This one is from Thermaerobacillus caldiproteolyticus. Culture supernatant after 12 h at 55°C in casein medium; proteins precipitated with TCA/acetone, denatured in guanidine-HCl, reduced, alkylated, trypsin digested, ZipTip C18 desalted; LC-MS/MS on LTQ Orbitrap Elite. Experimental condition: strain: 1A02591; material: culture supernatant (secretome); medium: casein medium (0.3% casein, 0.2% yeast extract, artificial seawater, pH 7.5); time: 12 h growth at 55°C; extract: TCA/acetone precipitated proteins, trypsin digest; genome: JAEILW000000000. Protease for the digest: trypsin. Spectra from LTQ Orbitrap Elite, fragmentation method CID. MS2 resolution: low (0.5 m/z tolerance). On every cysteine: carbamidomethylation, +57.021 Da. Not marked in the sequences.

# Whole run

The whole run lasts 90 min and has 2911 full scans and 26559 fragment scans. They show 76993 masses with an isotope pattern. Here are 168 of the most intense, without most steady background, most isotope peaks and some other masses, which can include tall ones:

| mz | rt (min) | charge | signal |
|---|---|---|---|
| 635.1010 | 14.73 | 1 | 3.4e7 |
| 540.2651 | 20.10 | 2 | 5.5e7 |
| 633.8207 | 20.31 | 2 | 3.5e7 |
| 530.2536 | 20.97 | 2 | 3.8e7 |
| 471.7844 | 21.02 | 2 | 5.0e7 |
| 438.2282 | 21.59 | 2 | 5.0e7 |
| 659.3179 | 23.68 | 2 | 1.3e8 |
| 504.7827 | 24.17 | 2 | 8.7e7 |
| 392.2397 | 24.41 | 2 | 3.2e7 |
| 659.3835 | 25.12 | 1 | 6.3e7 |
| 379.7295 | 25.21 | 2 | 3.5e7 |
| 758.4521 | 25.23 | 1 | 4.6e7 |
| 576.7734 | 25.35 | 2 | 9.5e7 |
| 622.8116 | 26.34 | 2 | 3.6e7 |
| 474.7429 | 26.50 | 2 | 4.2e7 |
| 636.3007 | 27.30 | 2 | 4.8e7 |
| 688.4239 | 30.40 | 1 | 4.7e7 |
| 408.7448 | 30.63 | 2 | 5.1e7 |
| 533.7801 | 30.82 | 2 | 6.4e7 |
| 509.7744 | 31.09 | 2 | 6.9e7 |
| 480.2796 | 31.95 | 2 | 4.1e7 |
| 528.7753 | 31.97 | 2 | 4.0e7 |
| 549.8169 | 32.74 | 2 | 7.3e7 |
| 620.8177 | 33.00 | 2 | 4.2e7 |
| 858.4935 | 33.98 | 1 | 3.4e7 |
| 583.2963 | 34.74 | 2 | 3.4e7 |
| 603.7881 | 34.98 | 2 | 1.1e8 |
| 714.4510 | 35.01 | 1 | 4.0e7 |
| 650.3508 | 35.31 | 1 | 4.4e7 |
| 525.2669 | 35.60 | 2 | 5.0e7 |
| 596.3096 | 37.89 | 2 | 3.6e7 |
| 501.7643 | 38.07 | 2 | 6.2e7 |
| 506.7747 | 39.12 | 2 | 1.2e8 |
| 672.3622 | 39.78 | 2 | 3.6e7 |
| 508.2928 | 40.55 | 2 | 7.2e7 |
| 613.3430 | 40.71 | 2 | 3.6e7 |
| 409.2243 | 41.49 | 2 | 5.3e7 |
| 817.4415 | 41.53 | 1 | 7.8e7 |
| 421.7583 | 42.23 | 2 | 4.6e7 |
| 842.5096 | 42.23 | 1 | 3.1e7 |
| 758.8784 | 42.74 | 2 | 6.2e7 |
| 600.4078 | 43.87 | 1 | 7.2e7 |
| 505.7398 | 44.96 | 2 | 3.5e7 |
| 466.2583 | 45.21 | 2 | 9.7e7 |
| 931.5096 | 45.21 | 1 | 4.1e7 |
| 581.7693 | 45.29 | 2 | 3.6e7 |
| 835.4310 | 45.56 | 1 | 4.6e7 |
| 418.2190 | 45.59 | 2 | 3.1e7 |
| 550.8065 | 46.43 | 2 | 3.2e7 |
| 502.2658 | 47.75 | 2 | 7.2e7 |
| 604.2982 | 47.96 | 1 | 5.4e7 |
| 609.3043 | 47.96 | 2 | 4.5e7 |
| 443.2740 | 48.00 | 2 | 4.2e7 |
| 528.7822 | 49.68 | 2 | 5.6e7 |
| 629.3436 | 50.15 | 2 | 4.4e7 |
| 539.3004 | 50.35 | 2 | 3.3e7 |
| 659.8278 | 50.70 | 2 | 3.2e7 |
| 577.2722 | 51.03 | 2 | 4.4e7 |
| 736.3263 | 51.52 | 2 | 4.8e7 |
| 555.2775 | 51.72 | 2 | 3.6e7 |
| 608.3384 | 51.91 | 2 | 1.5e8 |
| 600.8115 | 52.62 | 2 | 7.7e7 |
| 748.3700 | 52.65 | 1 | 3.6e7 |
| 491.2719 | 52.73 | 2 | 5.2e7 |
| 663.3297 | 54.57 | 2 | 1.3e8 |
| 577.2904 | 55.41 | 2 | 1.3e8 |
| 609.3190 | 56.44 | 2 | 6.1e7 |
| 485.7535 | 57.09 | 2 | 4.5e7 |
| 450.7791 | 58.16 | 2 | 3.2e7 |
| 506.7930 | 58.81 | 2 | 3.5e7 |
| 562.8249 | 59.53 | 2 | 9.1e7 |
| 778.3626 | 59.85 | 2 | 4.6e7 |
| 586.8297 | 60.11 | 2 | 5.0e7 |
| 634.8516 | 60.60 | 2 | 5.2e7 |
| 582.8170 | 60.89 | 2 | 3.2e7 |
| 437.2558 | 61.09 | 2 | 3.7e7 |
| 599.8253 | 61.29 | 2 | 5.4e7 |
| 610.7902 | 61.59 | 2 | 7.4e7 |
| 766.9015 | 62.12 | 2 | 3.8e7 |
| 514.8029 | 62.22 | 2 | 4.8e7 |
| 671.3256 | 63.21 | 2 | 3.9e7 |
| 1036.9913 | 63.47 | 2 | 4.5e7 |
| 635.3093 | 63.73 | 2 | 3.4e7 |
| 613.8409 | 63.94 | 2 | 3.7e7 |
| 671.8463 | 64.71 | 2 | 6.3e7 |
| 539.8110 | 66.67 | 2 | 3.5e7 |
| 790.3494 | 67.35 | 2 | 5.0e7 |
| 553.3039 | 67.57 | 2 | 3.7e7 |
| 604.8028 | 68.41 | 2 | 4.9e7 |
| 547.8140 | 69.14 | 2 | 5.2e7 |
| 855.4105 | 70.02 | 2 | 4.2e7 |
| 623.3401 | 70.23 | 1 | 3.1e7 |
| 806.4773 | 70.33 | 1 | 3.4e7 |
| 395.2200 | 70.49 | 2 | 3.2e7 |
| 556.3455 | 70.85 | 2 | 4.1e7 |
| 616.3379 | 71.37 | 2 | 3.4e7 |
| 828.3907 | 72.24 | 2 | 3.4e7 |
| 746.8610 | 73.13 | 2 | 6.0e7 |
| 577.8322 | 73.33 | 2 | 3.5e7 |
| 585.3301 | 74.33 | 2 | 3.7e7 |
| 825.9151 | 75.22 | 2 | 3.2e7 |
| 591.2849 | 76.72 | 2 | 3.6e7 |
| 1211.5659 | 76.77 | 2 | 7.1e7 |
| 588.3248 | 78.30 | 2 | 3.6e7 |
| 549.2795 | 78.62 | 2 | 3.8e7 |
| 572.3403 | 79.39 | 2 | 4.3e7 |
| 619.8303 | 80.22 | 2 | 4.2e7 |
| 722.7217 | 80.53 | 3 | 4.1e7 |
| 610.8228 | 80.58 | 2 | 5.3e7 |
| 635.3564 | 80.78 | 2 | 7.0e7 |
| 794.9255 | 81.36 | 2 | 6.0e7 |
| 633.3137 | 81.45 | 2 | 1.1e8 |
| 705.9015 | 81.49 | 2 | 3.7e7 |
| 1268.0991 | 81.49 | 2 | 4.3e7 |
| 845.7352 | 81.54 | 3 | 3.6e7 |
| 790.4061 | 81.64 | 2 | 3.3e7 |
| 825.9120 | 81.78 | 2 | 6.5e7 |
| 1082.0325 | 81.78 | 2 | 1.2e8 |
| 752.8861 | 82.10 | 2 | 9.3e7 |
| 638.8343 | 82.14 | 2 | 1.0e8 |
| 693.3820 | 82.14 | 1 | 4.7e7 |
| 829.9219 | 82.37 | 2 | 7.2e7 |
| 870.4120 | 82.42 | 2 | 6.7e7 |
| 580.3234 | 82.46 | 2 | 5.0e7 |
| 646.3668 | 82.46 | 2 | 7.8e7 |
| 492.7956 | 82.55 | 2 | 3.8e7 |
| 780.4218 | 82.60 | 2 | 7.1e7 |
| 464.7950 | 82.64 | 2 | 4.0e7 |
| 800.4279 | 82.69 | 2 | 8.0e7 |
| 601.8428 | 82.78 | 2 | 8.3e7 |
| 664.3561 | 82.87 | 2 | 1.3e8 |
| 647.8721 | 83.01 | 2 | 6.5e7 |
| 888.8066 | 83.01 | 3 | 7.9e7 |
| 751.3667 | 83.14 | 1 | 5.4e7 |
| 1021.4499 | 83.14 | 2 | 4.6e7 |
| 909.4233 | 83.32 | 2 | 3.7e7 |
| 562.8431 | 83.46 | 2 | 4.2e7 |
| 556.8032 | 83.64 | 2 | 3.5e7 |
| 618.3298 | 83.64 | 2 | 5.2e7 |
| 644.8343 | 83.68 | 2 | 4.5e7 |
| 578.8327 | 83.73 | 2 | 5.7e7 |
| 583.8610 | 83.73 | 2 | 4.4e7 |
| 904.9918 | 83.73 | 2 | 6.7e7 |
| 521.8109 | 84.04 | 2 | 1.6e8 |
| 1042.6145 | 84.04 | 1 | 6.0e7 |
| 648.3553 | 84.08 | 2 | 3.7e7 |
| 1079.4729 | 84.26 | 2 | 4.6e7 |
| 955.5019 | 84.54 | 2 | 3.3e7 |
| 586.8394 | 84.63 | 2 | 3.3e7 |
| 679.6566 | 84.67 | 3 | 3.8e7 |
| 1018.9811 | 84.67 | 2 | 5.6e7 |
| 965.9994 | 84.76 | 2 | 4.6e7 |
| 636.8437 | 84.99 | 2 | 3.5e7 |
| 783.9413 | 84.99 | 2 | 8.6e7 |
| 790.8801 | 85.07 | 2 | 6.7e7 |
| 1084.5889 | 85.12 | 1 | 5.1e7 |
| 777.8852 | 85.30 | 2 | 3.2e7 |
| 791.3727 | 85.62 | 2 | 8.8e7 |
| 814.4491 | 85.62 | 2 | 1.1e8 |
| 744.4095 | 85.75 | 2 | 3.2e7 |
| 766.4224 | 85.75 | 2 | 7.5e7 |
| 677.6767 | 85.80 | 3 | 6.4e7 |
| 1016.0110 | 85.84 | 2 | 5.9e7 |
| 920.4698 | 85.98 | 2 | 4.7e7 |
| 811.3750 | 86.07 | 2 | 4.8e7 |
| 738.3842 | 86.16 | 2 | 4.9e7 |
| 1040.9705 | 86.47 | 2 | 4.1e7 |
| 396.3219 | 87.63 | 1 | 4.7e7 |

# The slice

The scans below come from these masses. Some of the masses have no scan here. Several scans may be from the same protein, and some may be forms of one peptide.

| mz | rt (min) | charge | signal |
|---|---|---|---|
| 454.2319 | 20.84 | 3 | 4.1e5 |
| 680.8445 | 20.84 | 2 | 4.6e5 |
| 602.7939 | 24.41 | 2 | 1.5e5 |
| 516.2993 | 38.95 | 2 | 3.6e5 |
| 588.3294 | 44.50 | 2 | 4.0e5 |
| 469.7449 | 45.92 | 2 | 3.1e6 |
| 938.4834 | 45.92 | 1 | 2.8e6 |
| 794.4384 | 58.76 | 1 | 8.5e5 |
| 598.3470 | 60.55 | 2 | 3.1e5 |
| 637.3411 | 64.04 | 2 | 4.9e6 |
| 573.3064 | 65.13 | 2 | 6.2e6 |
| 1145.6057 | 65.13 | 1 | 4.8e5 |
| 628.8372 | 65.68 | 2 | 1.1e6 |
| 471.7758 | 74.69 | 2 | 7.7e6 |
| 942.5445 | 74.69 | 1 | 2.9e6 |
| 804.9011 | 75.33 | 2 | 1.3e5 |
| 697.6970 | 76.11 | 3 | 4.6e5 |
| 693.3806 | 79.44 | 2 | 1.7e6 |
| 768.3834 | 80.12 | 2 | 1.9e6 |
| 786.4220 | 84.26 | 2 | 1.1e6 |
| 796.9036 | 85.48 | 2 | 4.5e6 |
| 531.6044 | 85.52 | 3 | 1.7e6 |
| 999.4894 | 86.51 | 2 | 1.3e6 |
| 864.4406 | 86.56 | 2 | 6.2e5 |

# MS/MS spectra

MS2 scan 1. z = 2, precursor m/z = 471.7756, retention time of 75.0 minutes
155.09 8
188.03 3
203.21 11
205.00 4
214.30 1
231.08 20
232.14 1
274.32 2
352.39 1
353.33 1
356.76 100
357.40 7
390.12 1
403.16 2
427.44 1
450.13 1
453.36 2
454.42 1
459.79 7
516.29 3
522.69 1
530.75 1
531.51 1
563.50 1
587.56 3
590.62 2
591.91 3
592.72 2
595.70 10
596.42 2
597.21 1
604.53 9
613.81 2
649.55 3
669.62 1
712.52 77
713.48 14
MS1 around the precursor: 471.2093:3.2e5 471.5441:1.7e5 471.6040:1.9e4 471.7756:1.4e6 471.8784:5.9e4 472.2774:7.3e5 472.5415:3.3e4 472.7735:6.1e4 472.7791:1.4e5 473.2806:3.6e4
Interpreted peaks: y2+ at 274.32, y4+ at 516.29, y6+ at 712.52, y6++ at 356.76, b2+ at 231.08, a2+ at 203.21, y6+ M+1 at 713.48
Assignment: VMPVLEVR - 95%

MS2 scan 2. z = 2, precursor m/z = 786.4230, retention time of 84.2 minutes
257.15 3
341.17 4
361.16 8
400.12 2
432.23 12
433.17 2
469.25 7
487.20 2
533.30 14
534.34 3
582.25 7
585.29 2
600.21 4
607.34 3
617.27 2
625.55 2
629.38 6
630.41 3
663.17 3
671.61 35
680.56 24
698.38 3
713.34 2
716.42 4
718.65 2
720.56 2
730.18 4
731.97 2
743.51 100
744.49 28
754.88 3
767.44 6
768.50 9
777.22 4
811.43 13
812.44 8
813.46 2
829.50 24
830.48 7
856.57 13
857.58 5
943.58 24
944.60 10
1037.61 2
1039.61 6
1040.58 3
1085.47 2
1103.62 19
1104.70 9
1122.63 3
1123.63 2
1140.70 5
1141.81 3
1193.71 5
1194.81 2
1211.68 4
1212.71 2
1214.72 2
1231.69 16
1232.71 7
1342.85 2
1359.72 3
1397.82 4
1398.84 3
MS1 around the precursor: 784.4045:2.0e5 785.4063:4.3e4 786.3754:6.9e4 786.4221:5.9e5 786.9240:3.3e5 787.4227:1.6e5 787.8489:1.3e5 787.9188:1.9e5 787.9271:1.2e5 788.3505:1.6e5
Interpreted peaks: y2+ at 361.16, y3+ at 432.23, y4+ at 533.30, y6+ at 743.51, y7+ at 856.57, y8+ at 943.58, y9+ at 1103.62, y10+ at 1231.69, y11+ at 1359.72, y11++ at 680.56, b3+ at 341.17, b4+ at 469.25, b6+ at 716.42, b7+ at 829.50, b9+ at 1039.61, b10+ at 1140.70, b11+ at 1211.68, b12+ at 1397.82, y10-NH3+ at 1214.72, y11-H2O++ at 671.61, b6-H2O+ at 698.38, b7-H2O+ at 811.43, b10-H2O+ at 1122.63, b11-H2O+ at 1193.71, y3+ M+1 at 433.17, y4+ M+1 at 534.34, y6+ M+1 at 744.49, b7+ M+1 at 830.48, y7+ M+1 at 857.58, y8+ M+1 at 944.60, b9+ M+1 at 1040.58, y9+ M+1 at 1104.70, b10+ M+1 at 1141.81, b11+ M+1 at 1212.71, y10+ M+1 at 1232.71, b12+ M+1 at 1398.84
Assignment: IVQQCSLPLTAWR - 99%

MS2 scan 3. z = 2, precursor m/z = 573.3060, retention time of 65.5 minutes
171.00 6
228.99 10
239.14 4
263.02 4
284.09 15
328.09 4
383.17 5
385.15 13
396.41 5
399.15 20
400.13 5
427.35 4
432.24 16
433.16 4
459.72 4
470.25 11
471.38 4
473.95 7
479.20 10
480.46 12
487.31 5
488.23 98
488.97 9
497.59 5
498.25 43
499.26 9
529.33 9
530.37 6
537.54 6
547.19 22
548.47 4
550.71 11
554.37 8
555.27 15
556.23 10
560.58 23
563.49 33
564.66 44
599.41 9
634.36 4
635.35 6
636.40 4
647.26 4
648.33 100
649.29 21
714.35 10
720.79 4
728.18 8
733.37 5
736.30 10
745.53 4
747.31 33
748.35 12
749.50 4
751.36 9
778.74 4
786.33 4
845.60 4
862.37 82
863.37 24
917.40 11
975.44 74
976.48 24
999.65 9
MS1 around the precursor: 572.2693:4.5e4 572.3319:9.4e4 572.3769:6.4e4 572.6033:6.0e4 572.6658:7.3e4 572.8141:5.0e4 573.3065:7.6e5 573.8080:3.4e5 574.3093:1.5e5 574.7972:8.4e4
Interpreted peaks: y4+ at 432.24, y5+ at 547.19, y6+ at 648.33, y7+ at 747.31, y8+ at 862.37, y9+ at 975.44, y9++ at 488.23, b2+ at 171.00, b3+ at 284.09, b4+ at 399.15, b5+ at 498.25, b6+ at 599.41, b7+ at 714.35, y9-H2O++ at 479.20, a5+ at 470.25, parent-H2O++ at 564.66, b4+ M+1 at 400.13, y4+ M+1 at 433.16, b5+ M+1 at 499.26, y6+ M+1 at 649.29, y7+ M+1 at 748.35, y8+ M+1 at 863.37, y9+ M+1 at 976.48
Assignment: AVIDVTDN(+0.98)GLK - 95%

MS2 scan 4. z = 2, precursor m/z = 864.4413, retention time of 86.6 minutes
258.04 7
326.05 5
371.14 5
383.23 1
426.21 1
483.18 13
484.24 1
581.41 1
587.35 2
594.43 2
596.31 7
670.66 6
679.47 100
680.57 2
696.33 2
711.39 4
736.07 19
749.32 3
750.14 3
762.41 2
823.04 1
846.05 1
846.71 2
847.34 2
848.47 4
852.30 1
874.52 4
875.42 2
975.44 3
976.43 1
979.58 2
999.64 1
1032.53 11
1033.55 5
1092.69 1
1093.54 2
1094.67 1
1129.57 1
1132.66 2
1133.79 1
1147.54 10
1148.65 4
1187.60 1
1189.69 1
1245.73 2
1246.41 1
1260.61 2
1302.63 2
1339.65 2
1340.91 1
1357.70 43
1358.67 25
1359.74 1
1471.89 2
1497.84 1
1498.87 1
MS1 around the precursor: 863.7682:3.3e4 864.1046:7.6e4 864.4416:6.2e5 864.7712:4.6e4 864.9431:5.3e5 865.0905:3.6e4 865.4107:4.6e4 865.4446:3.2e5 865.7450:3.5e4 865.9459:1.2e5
Interpreted peaks: y5+ at 483.18, y6+ at 596.31, y7+ at 711.39, y8+ at 874.52, y9+ at 975.44, y10+ at 1032.53, y11+ at 1147.54, y13+ at 1357.70, y13++ at 679.47, y14++ at 736.07, b2+ at 258.04, b3+ at 371.14, b10+ at 1132.66, b11+ at 1245.73, b12+ at 1302.63, y13-H2O+ at 1339.65, y5+ M+1 at 484.24, y8+ M+1 at 875.42, y9+ M+1 at 976.43, y10+ M+1 at 1033.55, b10+ M+1 at 1133.79, y11+ M+1 at 1148.65, y13+ M+1 at 1358.67
Assignment: AWIPIDGTYDLGPGPR - 99%

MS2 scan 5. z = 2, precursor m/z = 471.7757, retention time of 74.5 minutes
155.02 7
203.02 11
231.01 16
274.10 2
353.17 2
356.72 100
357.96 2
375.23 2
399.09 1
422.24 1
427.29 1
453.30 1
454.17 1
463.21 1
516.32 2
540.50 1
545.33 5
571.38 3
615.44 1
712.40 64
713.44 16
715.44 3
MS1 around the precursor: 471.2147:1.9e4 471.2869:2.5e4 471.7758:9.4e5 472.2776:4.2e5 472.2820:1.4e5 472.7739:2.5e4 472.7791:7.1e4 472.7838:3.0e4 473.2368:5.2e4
The same precursor as scan 1. The peaks in common include that scan's b2+, y2+, y4+, y6+ and y6++.
Interpreted peaks: y2+ at 274.10, y4+ at 516.32, y6+ at 712.40, y6++ at 356.72, b2+ at 231.01, b4+ at 427.29, a2+ at 203.02, y6+ M+1 at 713.44
Assignment: VMPVLEVR - 99%

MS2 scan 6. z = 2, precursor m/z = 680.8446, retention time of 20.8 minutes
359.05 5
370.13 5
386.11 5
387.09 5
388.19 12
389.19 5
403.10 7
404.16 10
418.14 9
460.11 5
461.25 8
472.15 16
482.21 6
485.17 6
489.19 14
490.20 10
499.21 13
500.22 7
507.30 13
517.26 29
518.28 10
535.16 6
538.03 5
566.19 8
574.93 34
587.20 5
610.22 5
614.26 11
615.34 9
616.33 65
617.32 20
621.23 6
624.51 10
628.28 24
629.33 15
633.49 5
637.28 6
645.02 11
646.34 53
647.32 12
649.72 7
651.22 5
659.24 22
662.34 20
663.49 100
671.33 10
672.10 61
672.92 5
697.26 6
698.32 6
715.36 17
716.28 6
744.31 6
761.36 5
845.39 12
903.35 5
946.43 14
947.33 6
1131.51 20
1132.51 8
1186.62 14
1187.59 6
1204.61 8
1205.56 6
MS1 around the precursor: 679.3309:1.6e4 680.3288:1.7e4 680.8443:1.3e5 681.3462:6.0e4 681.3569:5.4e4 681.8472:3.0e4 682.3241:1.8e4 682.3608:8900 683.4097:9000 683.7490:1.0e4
Interpreted peaks: y3+ at 388.19, y4+ at 517.26, y5+ at 646.34, y6+ at 761.36, y10++ at 574.93, y11++ at 624.51, b5+ at 499.21, b7+ at 715.36, b11+ at 1186.62, y5-H2O+ at 628.28, y6-NH3+ at 744.31, y7-NH3+ at 845.39, y8-NH3+ at 946.43, y10-NH3+ at 1131.51, b7-H2O+ at 697.26, b7-NH3+ at 698.32, parent-H2O++ at 672.10, y4+ M+1 at 518.28, y5+ M+1 at 647.32, b7+ M+1 at 716.28, y8-NH3+ M+1 at 947.33, y10-NH3+ M+1 at 1132.51, b11+ M+1 at 1187.59
Assignment: LVGQTTDEEGRR - 99%

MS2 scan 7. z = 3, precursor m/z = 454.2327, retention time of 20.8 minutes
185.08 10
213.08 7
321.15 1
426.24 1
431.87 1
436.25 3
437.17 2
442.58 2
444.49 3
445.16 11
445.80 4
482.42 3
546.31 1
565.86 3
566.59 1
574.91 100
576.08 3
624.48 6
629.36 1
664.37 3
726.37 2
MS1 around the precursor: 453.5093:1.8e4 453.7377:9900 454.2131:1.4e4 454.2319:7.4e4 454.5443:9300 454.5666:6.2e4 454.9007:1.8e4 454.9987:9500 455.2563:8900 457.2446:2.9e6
Interpreted peaks: y10++ at 574.91, y11++ at 624.48, b2+ at 213.08, y10-H2O++ at 565.86, a2+ at 185.08
Assignment: LVGQTTDEEGRR - 90%

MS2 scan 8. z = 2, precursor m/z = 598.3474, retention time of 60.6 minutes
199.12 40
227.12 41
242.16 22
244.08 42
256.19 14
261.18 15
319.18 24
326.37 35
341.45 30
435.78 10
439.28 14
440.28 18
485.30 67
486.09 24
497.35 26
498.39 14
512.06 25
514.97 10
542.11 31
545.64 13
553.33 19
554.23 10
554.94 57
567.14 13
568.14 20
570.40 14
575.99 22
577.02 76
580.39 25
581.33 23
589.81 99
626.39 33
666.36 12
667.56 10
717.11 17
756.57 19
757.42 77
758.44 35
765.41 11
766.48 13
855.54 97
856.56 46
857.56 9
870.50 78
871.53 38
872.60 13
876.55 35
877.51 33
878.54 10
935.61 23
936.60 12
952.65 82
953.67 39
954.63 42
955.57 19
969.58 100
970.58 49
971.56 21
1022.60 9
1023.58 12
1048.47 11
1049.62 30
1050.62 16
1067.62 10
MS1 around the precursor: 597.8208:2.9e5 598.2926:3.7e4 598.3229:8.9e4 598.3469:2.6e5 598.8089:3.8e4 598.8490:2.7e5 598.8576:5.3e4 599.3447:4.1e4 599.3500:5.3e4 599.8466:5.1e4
Interpreted peaks: y2+ at 261.18, y4+ at 497.35, y5+ at 626.39, y6+ at 757.42, y7+ at 870.50, y7++ at 435.78, y8+ at 969.58, y8++ at 485.30, y9++ at 542.11, b2+ at 227.12, b3+ at 326.37, b4+ at 439.28, b5+ at 570.40, b8+ at 935.61, b9+ at 1049.62, a2+ at 199.12, y6+ M+1 at 758.44, y7+ M+1 at 871.53, b8+ M+1 at 936.60, y8+ M+1 at 970.58, b9+ M+1 at 1050.62
Assignment: IIVIMEHVNK - 99%

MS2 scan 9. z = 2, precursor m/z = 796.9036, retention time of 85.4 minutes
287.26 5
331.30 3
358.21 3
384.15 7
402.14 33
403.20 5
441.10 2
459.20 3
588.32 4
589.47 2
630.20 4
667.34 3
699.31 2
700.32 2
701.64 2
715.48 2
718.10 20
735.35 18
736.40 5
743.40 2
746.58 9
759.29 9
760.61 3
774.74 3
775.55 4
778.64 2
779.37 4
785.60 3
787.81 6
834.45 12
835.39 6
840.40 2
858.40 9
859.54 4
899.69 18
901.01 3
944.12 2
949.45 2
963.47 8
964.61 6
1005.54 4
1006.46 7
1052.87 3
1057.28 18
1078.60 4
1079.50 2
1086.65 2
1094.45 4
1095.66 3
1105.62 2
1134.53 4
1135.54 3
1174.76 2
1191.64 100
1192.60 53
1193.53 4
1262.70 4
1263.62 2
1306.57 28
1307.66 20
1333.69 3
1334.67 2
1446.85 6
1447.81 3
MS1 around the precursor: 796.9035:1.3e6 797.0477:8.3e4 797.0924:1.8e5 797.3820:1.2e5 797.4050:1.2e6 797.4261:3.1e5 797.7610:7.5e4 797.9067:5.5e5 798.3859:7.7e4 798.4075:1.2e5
Interpreted peaks: y3+ at 331.30, y4+ at 459.20, y5+ at 588.32, y6+ at 735.35, y7+ at 834.45, y8+ at 963.47, y9+ at 1094.45, y10+ at 1191.64, y11+ at 1306.57, y12++ at 718.10, y13++ at 746.58, b3+ at 287.26, b4+ at 402.14, b6+ at 630.20, b7+ at 759.29, b8+ at 858.40, b9+ at 1005.54, b10+ at 1134.53, b11+ at 1262.70, b12+ at 1333.69, b4-H2O+ at 384.15, b8-H2O+ at 840.40, b4+ M+1 at 403.20, y5+ M+1 at 589.47, y6+ M+1 at 736.40, y7+ M+1 at 835.39, b8+ M+1 at 859.54, y8+ M+1 at 964.61, b10+ M+1 at 1135.54, y10+ M+1 at 1192.60, b11+ M+1 at 1263.62, y11+ M+1 at 1307.66, b12+ M+1 at 1334.67
Assignment: TGKDPMEVFEQALK - 99%

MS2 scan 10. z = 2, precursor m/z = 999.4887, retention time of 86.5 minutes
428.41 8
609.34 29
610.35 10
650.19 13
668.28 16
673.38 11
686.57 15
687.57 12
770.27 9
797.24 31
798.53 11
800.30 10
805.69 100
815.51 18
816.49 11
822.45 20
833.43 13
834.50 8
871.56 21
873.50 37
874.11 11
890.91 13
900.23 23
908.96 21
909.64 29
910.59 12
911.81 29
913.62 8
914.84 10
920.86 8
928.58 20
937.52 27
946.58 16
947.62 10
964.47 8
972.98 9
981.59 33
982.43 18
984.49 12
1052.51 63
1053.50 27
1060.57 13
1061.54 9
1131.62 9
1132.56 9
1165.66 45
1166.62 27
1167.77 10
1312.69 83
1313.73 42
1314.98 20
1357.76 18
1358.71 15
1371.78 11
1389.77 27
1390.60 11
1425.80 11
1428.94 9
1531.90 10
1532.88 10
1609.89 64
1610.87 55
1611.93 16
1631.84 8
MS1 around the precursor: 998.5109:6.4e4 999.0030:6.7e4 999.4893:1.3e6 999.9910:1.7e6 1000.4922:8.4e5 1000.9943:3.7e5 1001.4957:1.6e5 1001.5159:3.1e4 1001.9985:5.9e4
Interpreted peaks: y5+ at 609.34, y7+ at 822.45, y8+ at 937.52, y9+ at 1052.51, y10+ at 1165.66, y11+ at 1312.69, y12+ at 1425.80, y14+ at 1609.89, y14++ at 805.69, y16++ at 920.86, b8+ at 833.43, b9+ at 946.58, b13+ at 1389.77, b16++ at 873.50, b17++ at 908.96, b7-H2O+ at 668.28, b8-H2O+ at 815.51, b9-H2O+ at 928.58, b13-H2O+ at 1371.78, y5+ M+1 at 610.35, b8-H2O+ M+1 at 816.49, b8+ M+1 at 834.50, b9+ M+1 at 947.62, y9+ M+1 at 1053.50, y10+ M+1 at 1166.62, y11+ M+1 at 1313.73, b13+ M+1 at 1390.60, y14+ M+1 at 1610.87
Assignment: ASTEPSLFIDDNVKLDAY - 99%

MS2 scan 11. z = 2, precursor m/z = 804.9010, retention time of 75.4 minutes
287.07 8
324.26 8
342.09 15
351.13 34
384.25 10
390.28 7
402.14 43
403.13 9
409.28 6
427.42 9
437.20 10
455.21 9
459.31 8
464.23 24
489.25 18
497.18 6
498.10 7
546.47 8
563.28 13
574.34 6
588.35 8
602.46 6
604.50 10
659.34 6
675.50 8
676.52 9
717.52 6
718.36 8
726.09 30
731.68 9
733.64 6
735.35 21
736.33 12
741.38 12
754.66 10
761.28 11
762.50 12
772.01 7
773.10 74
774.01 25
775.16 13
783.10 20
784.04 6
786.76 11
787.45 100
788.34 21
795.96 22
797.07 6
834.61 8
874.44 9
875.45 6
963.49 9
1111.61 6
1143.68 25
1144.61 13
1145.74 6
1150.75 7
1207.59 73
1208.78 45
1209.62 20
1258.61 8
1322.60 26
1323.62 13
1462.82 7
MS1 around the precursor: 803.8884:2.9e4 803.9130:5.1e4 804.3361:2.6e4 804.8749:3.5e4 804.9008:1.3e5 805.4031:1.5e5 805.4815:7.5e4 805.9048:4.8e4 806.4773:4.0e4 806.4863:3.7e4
Against scan 9, this peptide measures about 15.99 Da heavier. Shared peaks include that scan's b3+, b4+, y4+, y5+, y6+ and y8+. Shifted by that mass, divided by the ion's charge: that scan's b8+ to 874.44, y10+ to 1207.59, y11+ to 1322.60, y12++ to 726.09, y13++ to 754.66.
Interpreted peaks: y4+ at 459.31, y5+ at 588.35, y6+ at 735.35, y8+ at 963.49, y10+ at 1207.59, y10++ at 604.50, y11+ at 1322.60, y12++ at 726.09, y13++ at 754.66, b3+ at 287.07, b4+ at 402.14, b8+ at 874.44, b12++ at 675.50, b13+ at 1462.82, y6-NH3+ at 718.36, b4-H2O+ at 384.25, parent-H2O++ at 795.96, b4+ M+1 at 403.13, y6+ M+1 at 736.33, b8+ M+1 at 875.45, y10+ M+1 at 1208.78, y11+ M+1 at 1323.62
Assignment: TGKDPM(+15.99)EVFEQALK - 99%

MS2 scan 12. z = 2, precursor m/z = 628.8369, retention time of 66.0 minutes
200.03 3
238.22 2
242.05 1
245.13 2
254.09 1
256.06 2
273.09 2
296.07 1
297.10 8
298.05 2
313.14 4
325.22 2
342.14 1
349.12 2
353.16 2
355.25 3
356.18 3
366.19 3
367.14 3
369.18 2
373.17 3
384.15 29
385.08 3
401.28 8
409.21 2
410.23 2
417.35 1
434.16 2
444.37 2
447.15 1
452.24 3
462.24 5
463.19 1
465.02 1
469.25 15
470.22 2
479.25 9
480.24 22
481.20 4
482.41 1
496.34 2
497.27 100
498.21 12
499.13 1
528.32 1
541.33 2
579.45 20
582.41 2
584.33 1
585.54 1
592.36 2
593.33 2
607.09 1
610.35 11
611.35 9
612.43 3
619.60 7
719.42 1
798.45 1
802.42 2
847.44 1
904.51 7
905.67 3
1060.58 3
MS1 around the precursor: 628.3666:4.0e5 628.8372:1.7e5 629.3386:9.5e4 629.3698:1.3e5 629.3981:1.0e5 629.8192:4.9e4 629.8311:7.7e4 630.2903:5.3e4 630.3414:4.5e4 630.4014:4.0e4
Interpreted peaks: y9+ at 904.51, y11+ at 1060.58, y12++ at 579.45, y9+ M+1 at 905.67
Assignment: VPGVGGAMELAQK - 90%

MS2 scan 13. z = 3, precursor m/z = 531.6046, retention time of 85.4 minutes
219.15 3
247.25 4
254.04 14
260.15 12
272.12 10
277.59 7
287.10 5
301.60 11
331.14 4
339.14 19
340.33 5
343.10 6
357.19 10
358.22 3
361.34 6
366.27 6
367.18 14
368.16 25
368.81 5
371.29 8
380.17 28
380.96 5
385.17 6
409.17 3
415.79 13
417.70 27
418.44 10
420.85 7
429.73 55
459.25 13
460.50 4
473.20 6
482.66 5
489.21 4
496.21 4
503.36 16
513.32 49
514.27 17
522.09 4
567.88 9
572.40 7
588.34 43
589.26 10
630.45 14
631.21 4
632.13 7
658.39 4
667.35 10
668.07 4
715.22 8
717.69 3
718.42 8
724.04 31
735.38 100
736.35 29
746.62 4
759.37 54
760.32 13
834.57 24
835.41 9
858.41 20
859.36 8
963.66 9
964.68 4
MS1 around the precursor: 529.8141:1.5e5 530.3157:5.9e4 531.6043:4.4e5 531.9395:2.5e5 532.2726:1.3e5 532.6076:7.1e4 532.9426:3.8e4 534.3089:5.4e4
Same neutral mass as scan 9, at another charge and at about the same time. Recurring here: that scan's b7+, b8+, y4+, y5+, y6+, y7+, y8+ and y13++.
Interpreted peaks: y2+ at 260.15, y4+ at 459.25, y5+ at 588.34, y6+ at 735.38, y6++ at 368.16, y7+ at 834.57, y7++ at 417.70, y8+ at 963.66, y13++ at 746.62, b3+ at 287.10, b6+ at 630.45, b7+ at 759.37, b7++ at 380.17, b8+ at 858.41, b8++ at 429.73, b9++ at 503.36, b10++ at 567.88, b12++ at 667.35, b13++ at 724.04, b4-NH3+ at 385.17, y5+ M+1 at 589.26, y6+ M+1 at 736.35, b7+ M+1 at 760.32, y7+ M+1 at 835.41, b8+ M+1 at 859.36, y8+ M+1 at 964.68
Assignment: TGKDPMEVFEQALK - 99%

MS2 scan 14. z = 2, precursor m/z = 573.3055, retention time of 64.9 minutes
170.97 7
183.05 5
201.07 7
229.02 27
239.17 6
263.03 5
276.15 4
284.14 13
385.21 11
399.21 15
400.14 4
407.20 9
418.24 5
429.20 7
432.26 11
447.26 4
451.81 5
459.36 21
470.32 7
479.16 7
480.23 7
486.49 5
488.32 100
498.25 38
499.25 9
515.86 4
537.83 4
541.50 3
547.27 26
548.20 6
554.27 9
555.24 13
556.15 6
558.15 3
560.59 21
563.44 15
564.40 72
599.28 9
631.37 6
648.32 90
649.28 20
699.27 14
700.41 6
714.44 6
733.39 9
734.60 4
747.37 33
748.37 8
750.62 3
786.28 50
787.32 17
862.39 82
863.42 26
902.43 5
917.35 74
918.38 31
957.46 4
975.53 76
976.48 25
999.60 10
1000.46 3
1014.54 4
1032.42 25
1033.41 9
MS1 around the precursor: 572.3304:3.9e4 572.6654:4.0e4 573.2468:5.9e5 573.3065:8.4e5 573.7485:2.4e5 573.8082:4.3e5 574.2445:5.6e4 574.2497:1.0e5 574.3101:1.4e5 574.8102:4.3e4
Same precursor as scan 3. Recurring here: that scan's b7+, y4+, y5+, y6+, y7+, y8+, y9+ and y9++.
Interpreted peaks: y4+ at 432.26, y5+ at 547.27, y6+ at 648.32, y7+ at 747.37, y8+ at 862.39, y9+ at 975.53, y9++ at 488.32, y10++ at 537.83, b2+ at 170.97, b3+ at 284.14, b4+ at 399.21, b5+ at 498.25, b6+ at 599.28, b7+ at 714.44, b10+ at 999.60, y6-NH3+ at 631.37, y9-H2O+ at 957.46, a5+ at 470.32, parent-H2O++ at 564.40, b4+ M+1 at 400.14, b5+ M+1 at 499.25, y5+ M+1 at 548.20, y6+ M+1 at 649.28, y7+ M+1 at 748.37, y8+ M+1 at 863.42, y9+ M+1 at 976.48, b10+ M+1 at 1000.46
Assignment: AVIDVTDN(+0.98)GLK - 95%

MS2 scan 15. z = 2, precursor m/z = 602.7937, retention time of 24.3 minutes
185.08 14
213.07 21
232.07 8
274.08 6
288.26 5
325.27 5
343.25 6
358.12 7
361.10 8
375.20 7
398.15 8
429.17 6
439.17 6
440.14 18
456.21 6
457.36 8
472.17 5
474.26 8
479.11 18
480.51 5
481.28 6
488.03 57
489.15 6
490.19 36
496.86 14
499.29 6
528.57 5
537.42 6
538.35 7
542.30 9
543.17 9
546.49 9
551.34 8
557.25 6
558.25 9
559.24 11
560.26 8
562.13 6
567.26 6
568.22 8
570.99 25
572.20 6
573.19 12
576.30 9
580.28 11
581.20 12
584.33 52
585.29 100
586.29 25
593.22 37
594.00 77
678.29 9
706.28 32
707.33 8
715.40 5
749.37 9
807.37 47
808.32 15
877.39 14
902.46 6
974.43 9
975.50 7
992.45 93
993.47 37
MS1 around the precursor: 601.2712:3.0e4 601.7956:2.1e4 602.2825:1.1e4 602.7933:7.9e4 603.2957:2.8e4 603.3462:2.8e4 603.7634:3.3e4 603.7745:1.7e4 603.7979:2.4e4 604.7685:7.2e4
Against scan 6, the neutral mass is about 156.10 Da lighter. Recurring here: scan 6's b5+ and b7+. Shifted by that mass, divided by the ion's charge: scan 6's y3+ to 232.07 (y2+ here), y4+ to 361.10 (y3+ here), y5+ to 490.19 (y4+ here), y10++ to 496.86 (y9++ here), y11++ to 546.49 (y10++ here).
Interpreted peaks: y2+ at 232.07, y3+ at 361.10, y4+ at 490.19, y6+ at 706.28, y7+ at 807.37, y9+ at 992.45, y9++ at 496.86, y10++ at 546.49, b2+ at 213.07, b4+ at 398.15, b5+ at 499.29, b7+ at 715.40, y3-H2O+ at 343.25, y4-H2O+ at 472.17, y9-H2O+ at 974.43, b5-H2O+ at 481.28, a2+ at 185.08, parent-H2O++ at 594.00, y6+ M+1 at 707.33, y7+ M+1 at 808.32, y9+ M+1 at 993.47
Assignment: LVGQTTDEEGR - 99%

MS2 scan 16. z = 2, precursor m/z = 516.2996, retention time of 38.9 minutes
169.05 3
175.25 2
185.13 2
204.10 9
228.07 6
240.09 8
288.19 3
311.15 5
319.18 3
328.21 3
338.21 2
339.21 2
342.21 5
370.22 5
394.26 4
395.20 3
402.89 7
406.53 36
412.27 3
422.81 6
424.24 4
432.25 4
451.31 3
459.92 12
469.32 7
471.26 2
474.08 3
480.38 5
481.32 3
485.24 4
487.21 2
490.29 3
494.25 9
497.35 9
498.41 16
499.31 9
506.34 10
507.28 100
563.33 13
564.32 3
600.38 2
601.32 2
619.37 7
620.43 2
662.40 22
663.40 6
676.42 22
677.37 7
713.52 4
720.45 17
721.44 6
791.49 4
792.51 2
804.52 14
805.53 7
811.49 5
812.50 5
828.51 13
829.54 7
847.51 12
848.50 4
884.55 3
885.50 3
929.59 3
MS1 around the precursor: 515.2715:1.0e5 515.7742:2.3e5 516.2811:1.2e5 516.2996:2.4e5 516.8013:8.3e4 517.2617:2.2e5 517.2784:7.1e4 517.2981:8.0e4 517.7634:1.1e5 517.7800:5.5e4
Interpreted peaks: y2+ at 204.10, y3+ at 319.18, y4+ at 432.25, y5+ at 563.33, y6+ at 676.42, y7+ at 804.52, y8++ at 459.92, b4+ at 469.32, b5+ at 600.38, b6+ at 713.52, b7+ at 828.51, b3-H2O+ at 338.21, b3-NH3+ at 339.21, b4-H2O+ at 451.31, b7-NH3+ at 811.49, a3+ at 328.21, parent-H2O++ at 507.28, y5+ M+1 at 564.32, y6+ M+1 at 677.37, y7+ M+1 at 805.53, b7+ M+1 at 829.54
Assignment: INKIMIDGK - 99%

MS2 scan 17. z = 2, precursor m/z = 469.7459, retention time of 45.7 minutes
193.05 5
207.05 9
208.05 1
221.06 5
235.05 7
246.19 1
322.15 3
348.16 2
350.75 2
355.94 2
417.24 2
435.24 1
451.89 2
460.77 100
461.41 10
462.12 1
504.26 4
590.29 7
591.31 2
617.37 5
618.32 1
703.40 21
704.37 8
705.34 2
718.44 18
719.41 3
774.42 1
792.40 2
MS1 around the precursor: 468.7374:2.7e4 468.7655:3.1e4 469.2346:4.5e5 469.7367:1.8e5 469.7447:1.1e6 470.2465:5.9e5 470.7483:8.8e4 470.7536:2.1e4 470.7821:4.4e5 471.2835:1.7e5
Interpreted peaks: y2+ at 246.19, y4+ at 504.26, y5+ at 617.37, y6+ at 718.44, b2+ at 221.06, b3+ at 322.15, b4+ at 435.24, b7+ at 792.40, b4-H2O+ at 417.24, b7-H2O+ at 774.42, a2+ at 193.05, parent-H2O++ at 460.77, y5+ M+1 at 618.32, y6+ M+1 at 719.41
Assignment: GYTIEEVK - 99%

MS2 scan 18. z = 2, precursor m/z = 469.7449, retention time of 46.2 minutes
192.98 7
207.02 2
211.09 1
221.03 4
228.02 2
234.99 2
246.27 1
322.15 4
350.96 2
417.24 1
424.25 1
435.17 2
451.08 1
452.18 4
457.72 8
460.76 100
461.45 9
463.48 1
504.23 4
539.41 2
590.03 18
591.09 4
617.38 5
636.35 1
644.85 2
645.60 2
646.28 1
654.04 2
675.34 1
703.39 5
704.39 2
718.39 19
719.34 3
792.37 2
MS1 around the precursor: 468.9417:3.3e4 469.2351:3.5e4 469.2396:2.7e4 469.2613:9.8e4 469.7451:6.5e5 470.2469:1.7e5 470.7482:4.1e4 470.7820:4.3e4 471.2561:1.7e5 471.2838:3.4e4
Same precursor as scan 17. Shared peaks include scan 17's b2+, b3+, b4+, b7+, y4+, y5+ and y6+.
Interpreted peaks: y4+ at 504.23, y5+ at 617.38, y6+ at 718.39, b2+ at 221.03, b3+ at 322.15, b4+ at 435.17, b7+ at 792.37, a2+ at 192.98, parent-H2O++ at 460.76, parent-NH3++ at 461.45, y6+ M+1 at 719.34
Assignment: GYTIEEVK - 99%

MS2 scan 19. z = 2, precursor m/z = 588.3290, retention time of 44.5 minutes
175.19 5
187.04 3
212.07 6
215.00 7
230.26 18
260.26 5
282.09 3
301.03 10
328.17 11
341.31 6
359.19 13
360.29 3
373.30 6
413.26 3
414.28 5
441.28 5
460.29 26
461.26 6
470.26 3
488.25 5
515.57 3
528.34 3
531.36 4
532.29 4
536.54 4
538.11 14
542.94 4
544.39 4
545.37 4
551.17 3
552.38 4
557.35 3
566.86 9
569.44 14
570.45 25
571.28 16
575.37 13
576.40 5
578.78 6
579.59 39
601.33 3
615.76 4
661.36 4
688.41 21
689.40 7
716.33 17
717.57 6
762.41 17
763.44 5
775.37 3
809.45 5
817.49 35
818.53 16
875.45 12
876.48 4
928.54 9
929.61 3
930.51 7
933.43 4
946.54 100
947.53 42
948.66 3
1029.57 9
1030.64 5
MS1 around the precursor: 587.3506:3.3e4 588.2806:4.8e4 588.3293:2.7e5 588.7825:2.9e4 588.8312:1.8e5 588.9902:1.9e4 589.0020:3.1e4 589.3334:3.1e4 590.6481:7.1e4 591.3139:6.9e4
Interpreted peaks: y4+ at 460.29, y5+ at 575.37, y6+ at 688.41, y7+ at 817.49, y8+ at 946.54, y9++ at 538.11, b2+ at 230.26, b3+ at 359.19, b4+ at 488.25, b5+ at 601.33, b6+ at 716.33, b8+ at 930.51, b9+ at 1029.57, y5-H2O+ at 557.35, y8-H2O+ at 928.54, b2-H2O+ at 212.07, b4-H2O+ at 470.26, parent-H2O++ at 579.59, b3+ M+1 at 360.29, y4+ M+1 at 461.26, y5+ M+1 at 576.40, y6+ M+1 at 689.40, y7+ M+1 at 818.53, y8-H2O+ M+1 at 929.61, y8+ M+1 at 947.53, b9+ M+1 at 1030.64
Assignment: TKEEIDTLVK - 99%

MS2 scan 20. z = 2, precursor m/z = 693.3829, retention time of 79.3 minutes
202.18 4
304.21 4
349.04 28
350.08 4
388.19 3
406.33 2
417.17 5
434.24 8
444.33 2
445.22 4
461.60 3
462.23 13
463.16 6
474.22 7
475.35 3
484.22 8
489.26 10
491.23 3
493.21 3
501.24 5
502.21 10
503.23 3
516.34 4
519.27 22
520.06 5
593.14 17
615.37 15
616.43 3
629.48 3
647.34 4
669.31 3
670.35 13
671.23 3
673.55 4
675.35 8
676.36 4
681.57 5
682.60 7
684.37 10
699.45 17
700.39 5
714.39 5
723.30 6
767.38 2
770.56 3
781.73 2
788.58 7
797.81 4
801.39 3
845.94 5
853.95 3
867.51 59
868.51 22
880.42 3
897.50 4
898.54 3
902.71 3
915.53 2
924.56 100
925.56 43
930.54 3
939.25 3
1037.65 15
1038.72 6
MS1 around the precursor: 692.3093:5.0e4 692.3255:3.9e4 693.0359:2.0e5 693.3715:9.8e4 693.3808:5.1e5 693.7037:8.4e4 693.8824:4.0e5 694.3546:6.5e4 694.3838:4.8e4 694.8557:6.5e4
Interpreted peaks: y4+ at 489.26, y6+ at 699.45, y7+ at 770.56, y8+ at 867.51, y9+ at 924.56, y10+ at 1037.65, y11++ at 593.14, b2+ at 202.18, b3+ at 349.04, b4+ at 462.23, b5+ at 519.27, b9+ at 897.50, b4-H2O+ at 444.33, b4-NH3+ at 445.22, b5-H2O+ at 501.24, b5-NH3+ at 502.21, b7-H2O+ at 669.31, b7-NH3+ at 670.35, b8-NH3+ at 767.38, b9-NH3+ at 880.42, a5+ at 491.23, a4+ or y8++ at 434.24, parent-H2O++ at 684.37, b3+ M+1 at 350.08, b5-NH3+ M+1 at 503.23, b7-NH3+ M+1 at 671.23, y6+ M+1 at 700.39, y8+ M+1 at 868.51, b9+ M+1 at 898.54, y9+ M+1 at 925.56, y10+ M+1 at 1038.72
Assignment: SNFIGPAPLSQVR - 99%

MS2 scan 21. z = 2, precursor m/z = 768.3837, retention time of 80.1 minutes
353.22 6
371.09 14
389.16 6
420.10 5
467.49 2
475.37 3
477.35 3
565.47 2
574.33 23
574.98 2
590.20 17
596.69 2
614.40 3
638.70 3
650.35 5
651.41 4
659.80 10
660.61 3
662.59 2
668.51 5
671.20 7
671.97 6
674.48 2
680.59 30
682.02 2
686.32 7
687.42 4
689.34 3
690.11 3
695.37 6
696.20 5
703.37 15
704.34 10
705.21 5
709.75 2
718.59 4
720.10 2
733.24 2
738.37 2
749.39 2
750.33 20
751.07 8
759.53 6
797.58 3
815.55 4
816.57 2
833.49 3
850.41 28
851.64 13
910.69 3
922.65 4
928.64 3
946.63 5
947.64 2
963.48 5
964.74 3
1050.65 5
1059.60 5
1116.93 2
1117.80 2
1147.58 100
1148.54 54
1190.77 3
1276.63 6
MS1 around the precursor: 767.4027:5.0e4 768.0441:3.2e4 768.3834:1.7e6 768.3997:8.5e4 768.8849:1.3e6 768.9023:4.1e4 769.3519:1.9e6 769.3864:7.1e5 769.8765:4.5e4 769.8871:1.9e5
Compared with scan 10, this peptide measures about 462.21 Da lighter. Shifted by that mass: scan 10's y8+ to 475.37 (y4+ here), y9+ to 590.20 (y5+ here), y10+ to 703.37 (y6+ here), y11+ to 850.41 (y7+ here), y12+ to 963.48 (y8+ here).
Interpreted peaks: y4+ at 475.37, y5+ at 590.20, y6+ at 703.37, y7+ at 850.41, y8+ at 963.48, y9+ at 1050.65, y10+ at 1147.58, y10++ at 574.33, y11+ at 1276.63, y12++ at 689.34, b4+ at 389.16, y12-H2O++ at 680.59, b4-H2O+ at 371.09, y10+ M+1 at 1148.54
Assignment: ASTEPSLFIDDNVK - 99%

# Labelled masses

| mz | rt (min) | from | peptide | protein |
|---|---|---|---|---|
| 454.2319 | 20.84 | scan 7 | LVGQTTDEEGRR | gcvPA |
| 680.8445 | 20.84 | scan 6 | LVGQTTDEEGRR | gcvPA |
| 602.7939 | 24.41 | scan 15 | LVGQTTDEEGR | gcvPA |
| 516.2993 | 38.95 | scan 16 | INKIMIDGK | rpsG |
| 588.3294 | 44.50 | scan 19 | TKEEIDTLVK | gcvPA |
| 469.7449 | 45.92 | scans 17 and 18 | GYTIEEVK | Probable succinyl-CoA:3-ketoacid coenzyme A transferase subunit B (A0A7V9Z779) |
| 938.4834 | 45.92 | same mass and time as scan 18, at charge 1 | GYTIEEVK | Probable succinyl-CoA:3-ketoacid coenzyme A transferase subunit B (A0A7V9Z779) |
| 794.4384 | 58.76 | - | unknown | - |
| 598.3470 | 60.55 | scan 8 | IIVIMEHVNK | Probable succinyl-CoA:3-ketoacid coenzyme A transferase subunit B (A0A7V9Z779) |
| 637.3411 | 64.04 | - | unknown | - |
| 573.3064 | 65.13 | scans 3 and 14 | AVIDVTDN(+0.98)GLK | Probable succinyl-CoA:3-ketoacid coenzyme A transferase subunit B (A0A7V9Z779) |
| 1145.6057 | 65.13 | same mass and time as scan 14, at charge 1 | AVIDVTDN(+0.98)GLK | Probable succinyl-CoA:3-ketoacid coenzyme A transferase subunit B (A0A7V9Z779) |
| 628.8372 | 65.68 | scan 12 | VPGVGGAMELAQK | Acetate CoA/acetoacetate CoA-transferase beta subunit (A0A7V9Z7G2) |
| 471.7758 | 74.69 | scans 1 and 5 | VMPVLEVR | rpsG |
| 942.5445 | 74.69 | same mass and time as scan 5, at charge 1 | VMPVLEVR | rpsG |
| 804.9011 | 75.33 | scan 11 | TGKDPM(+15.99)EVFEQALK | rpsG |
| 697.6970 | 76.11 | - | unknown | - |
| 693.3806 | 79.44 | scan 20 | SNFIGPAPLSQVR | succinate dehydrogenase (A0A7V9Z481) |
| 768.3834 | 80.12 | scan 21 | ASTEPSLFIDDNVK | Probable succinyl-CoA:3-ketoacid coenzyme A transferase subunit B (A0A7V9Z779) |
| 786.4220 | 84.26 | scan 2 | IVQQCSLPLTAWR | Acetate CoA/acetoacetate CoA-transferase beta subunit (A0A7V9Z7G2) |
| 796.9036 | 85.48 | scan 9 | TGKDPMEVFEQALK | rpsG |
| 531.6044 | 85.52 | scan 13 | TGKDPMEVFEQALK | rpsG |
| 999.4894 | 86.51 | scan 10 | ASTEPSLFIDDNVKLDAY | Probable succinyl-CoA:3-ketoacid coenzyme A transferase subunit B (A0A7V9Z779) |
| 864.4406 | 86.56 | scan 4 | AWIPIDGTYDLGPGPR | succinate dehydrogenase (A0A7V9Z481) |

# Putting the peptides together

- Scans 1, 5, 9, 11, 13 and 16: 3 peptides of Small ribosomal subunit protein uS7 (rpsG, A0A7V9Z9X6, Thermaerobacillus caldiproteolyticus). These scans cover residues 27-35, 54-67 and 69-76 of its 156 residues.
- Scans 2 and 12: 2 peptides of Acetate CoA/acetoacetate CoA-transferase beta subunit (HNR31_002250, A0A7V9Z7G2, Thermaerobacillus caldiproteolyticus). These scans cover residues 124-136 and 155-167 of its 218 residues.
- Scans 3, 8, 10, 14, 17, 18 and 21: 5 peptides of Probable succinyl-CoA:3-ketoacid coenzyme A transferase subunit B (HNR31_002148, A0A7V9Z779, Thermaerobacillus caldiproteolyticus). These scans cover residues 138-147, 175-185 and 192-217 of its 217 residues.
- Scans 4 and 20: 2 peptides of succinate dehydrogenase (HNR31_000462, A0A7V9Z481, Thermaerobacillus caldiproteolyticus). These scans cover residues 125-140 and 172-184 of its 253 residues.
- Scans 6, 7, 15 and 19: 3 peptides of Probable glycine dehydrogenase (decarboxylating) subunit 1 (gcvPA, A0A7V9Z3Q0, Thermaerobacillus caldiproteolyticus). These scans cover residues 295-306 and 432-441 of its 448 residues.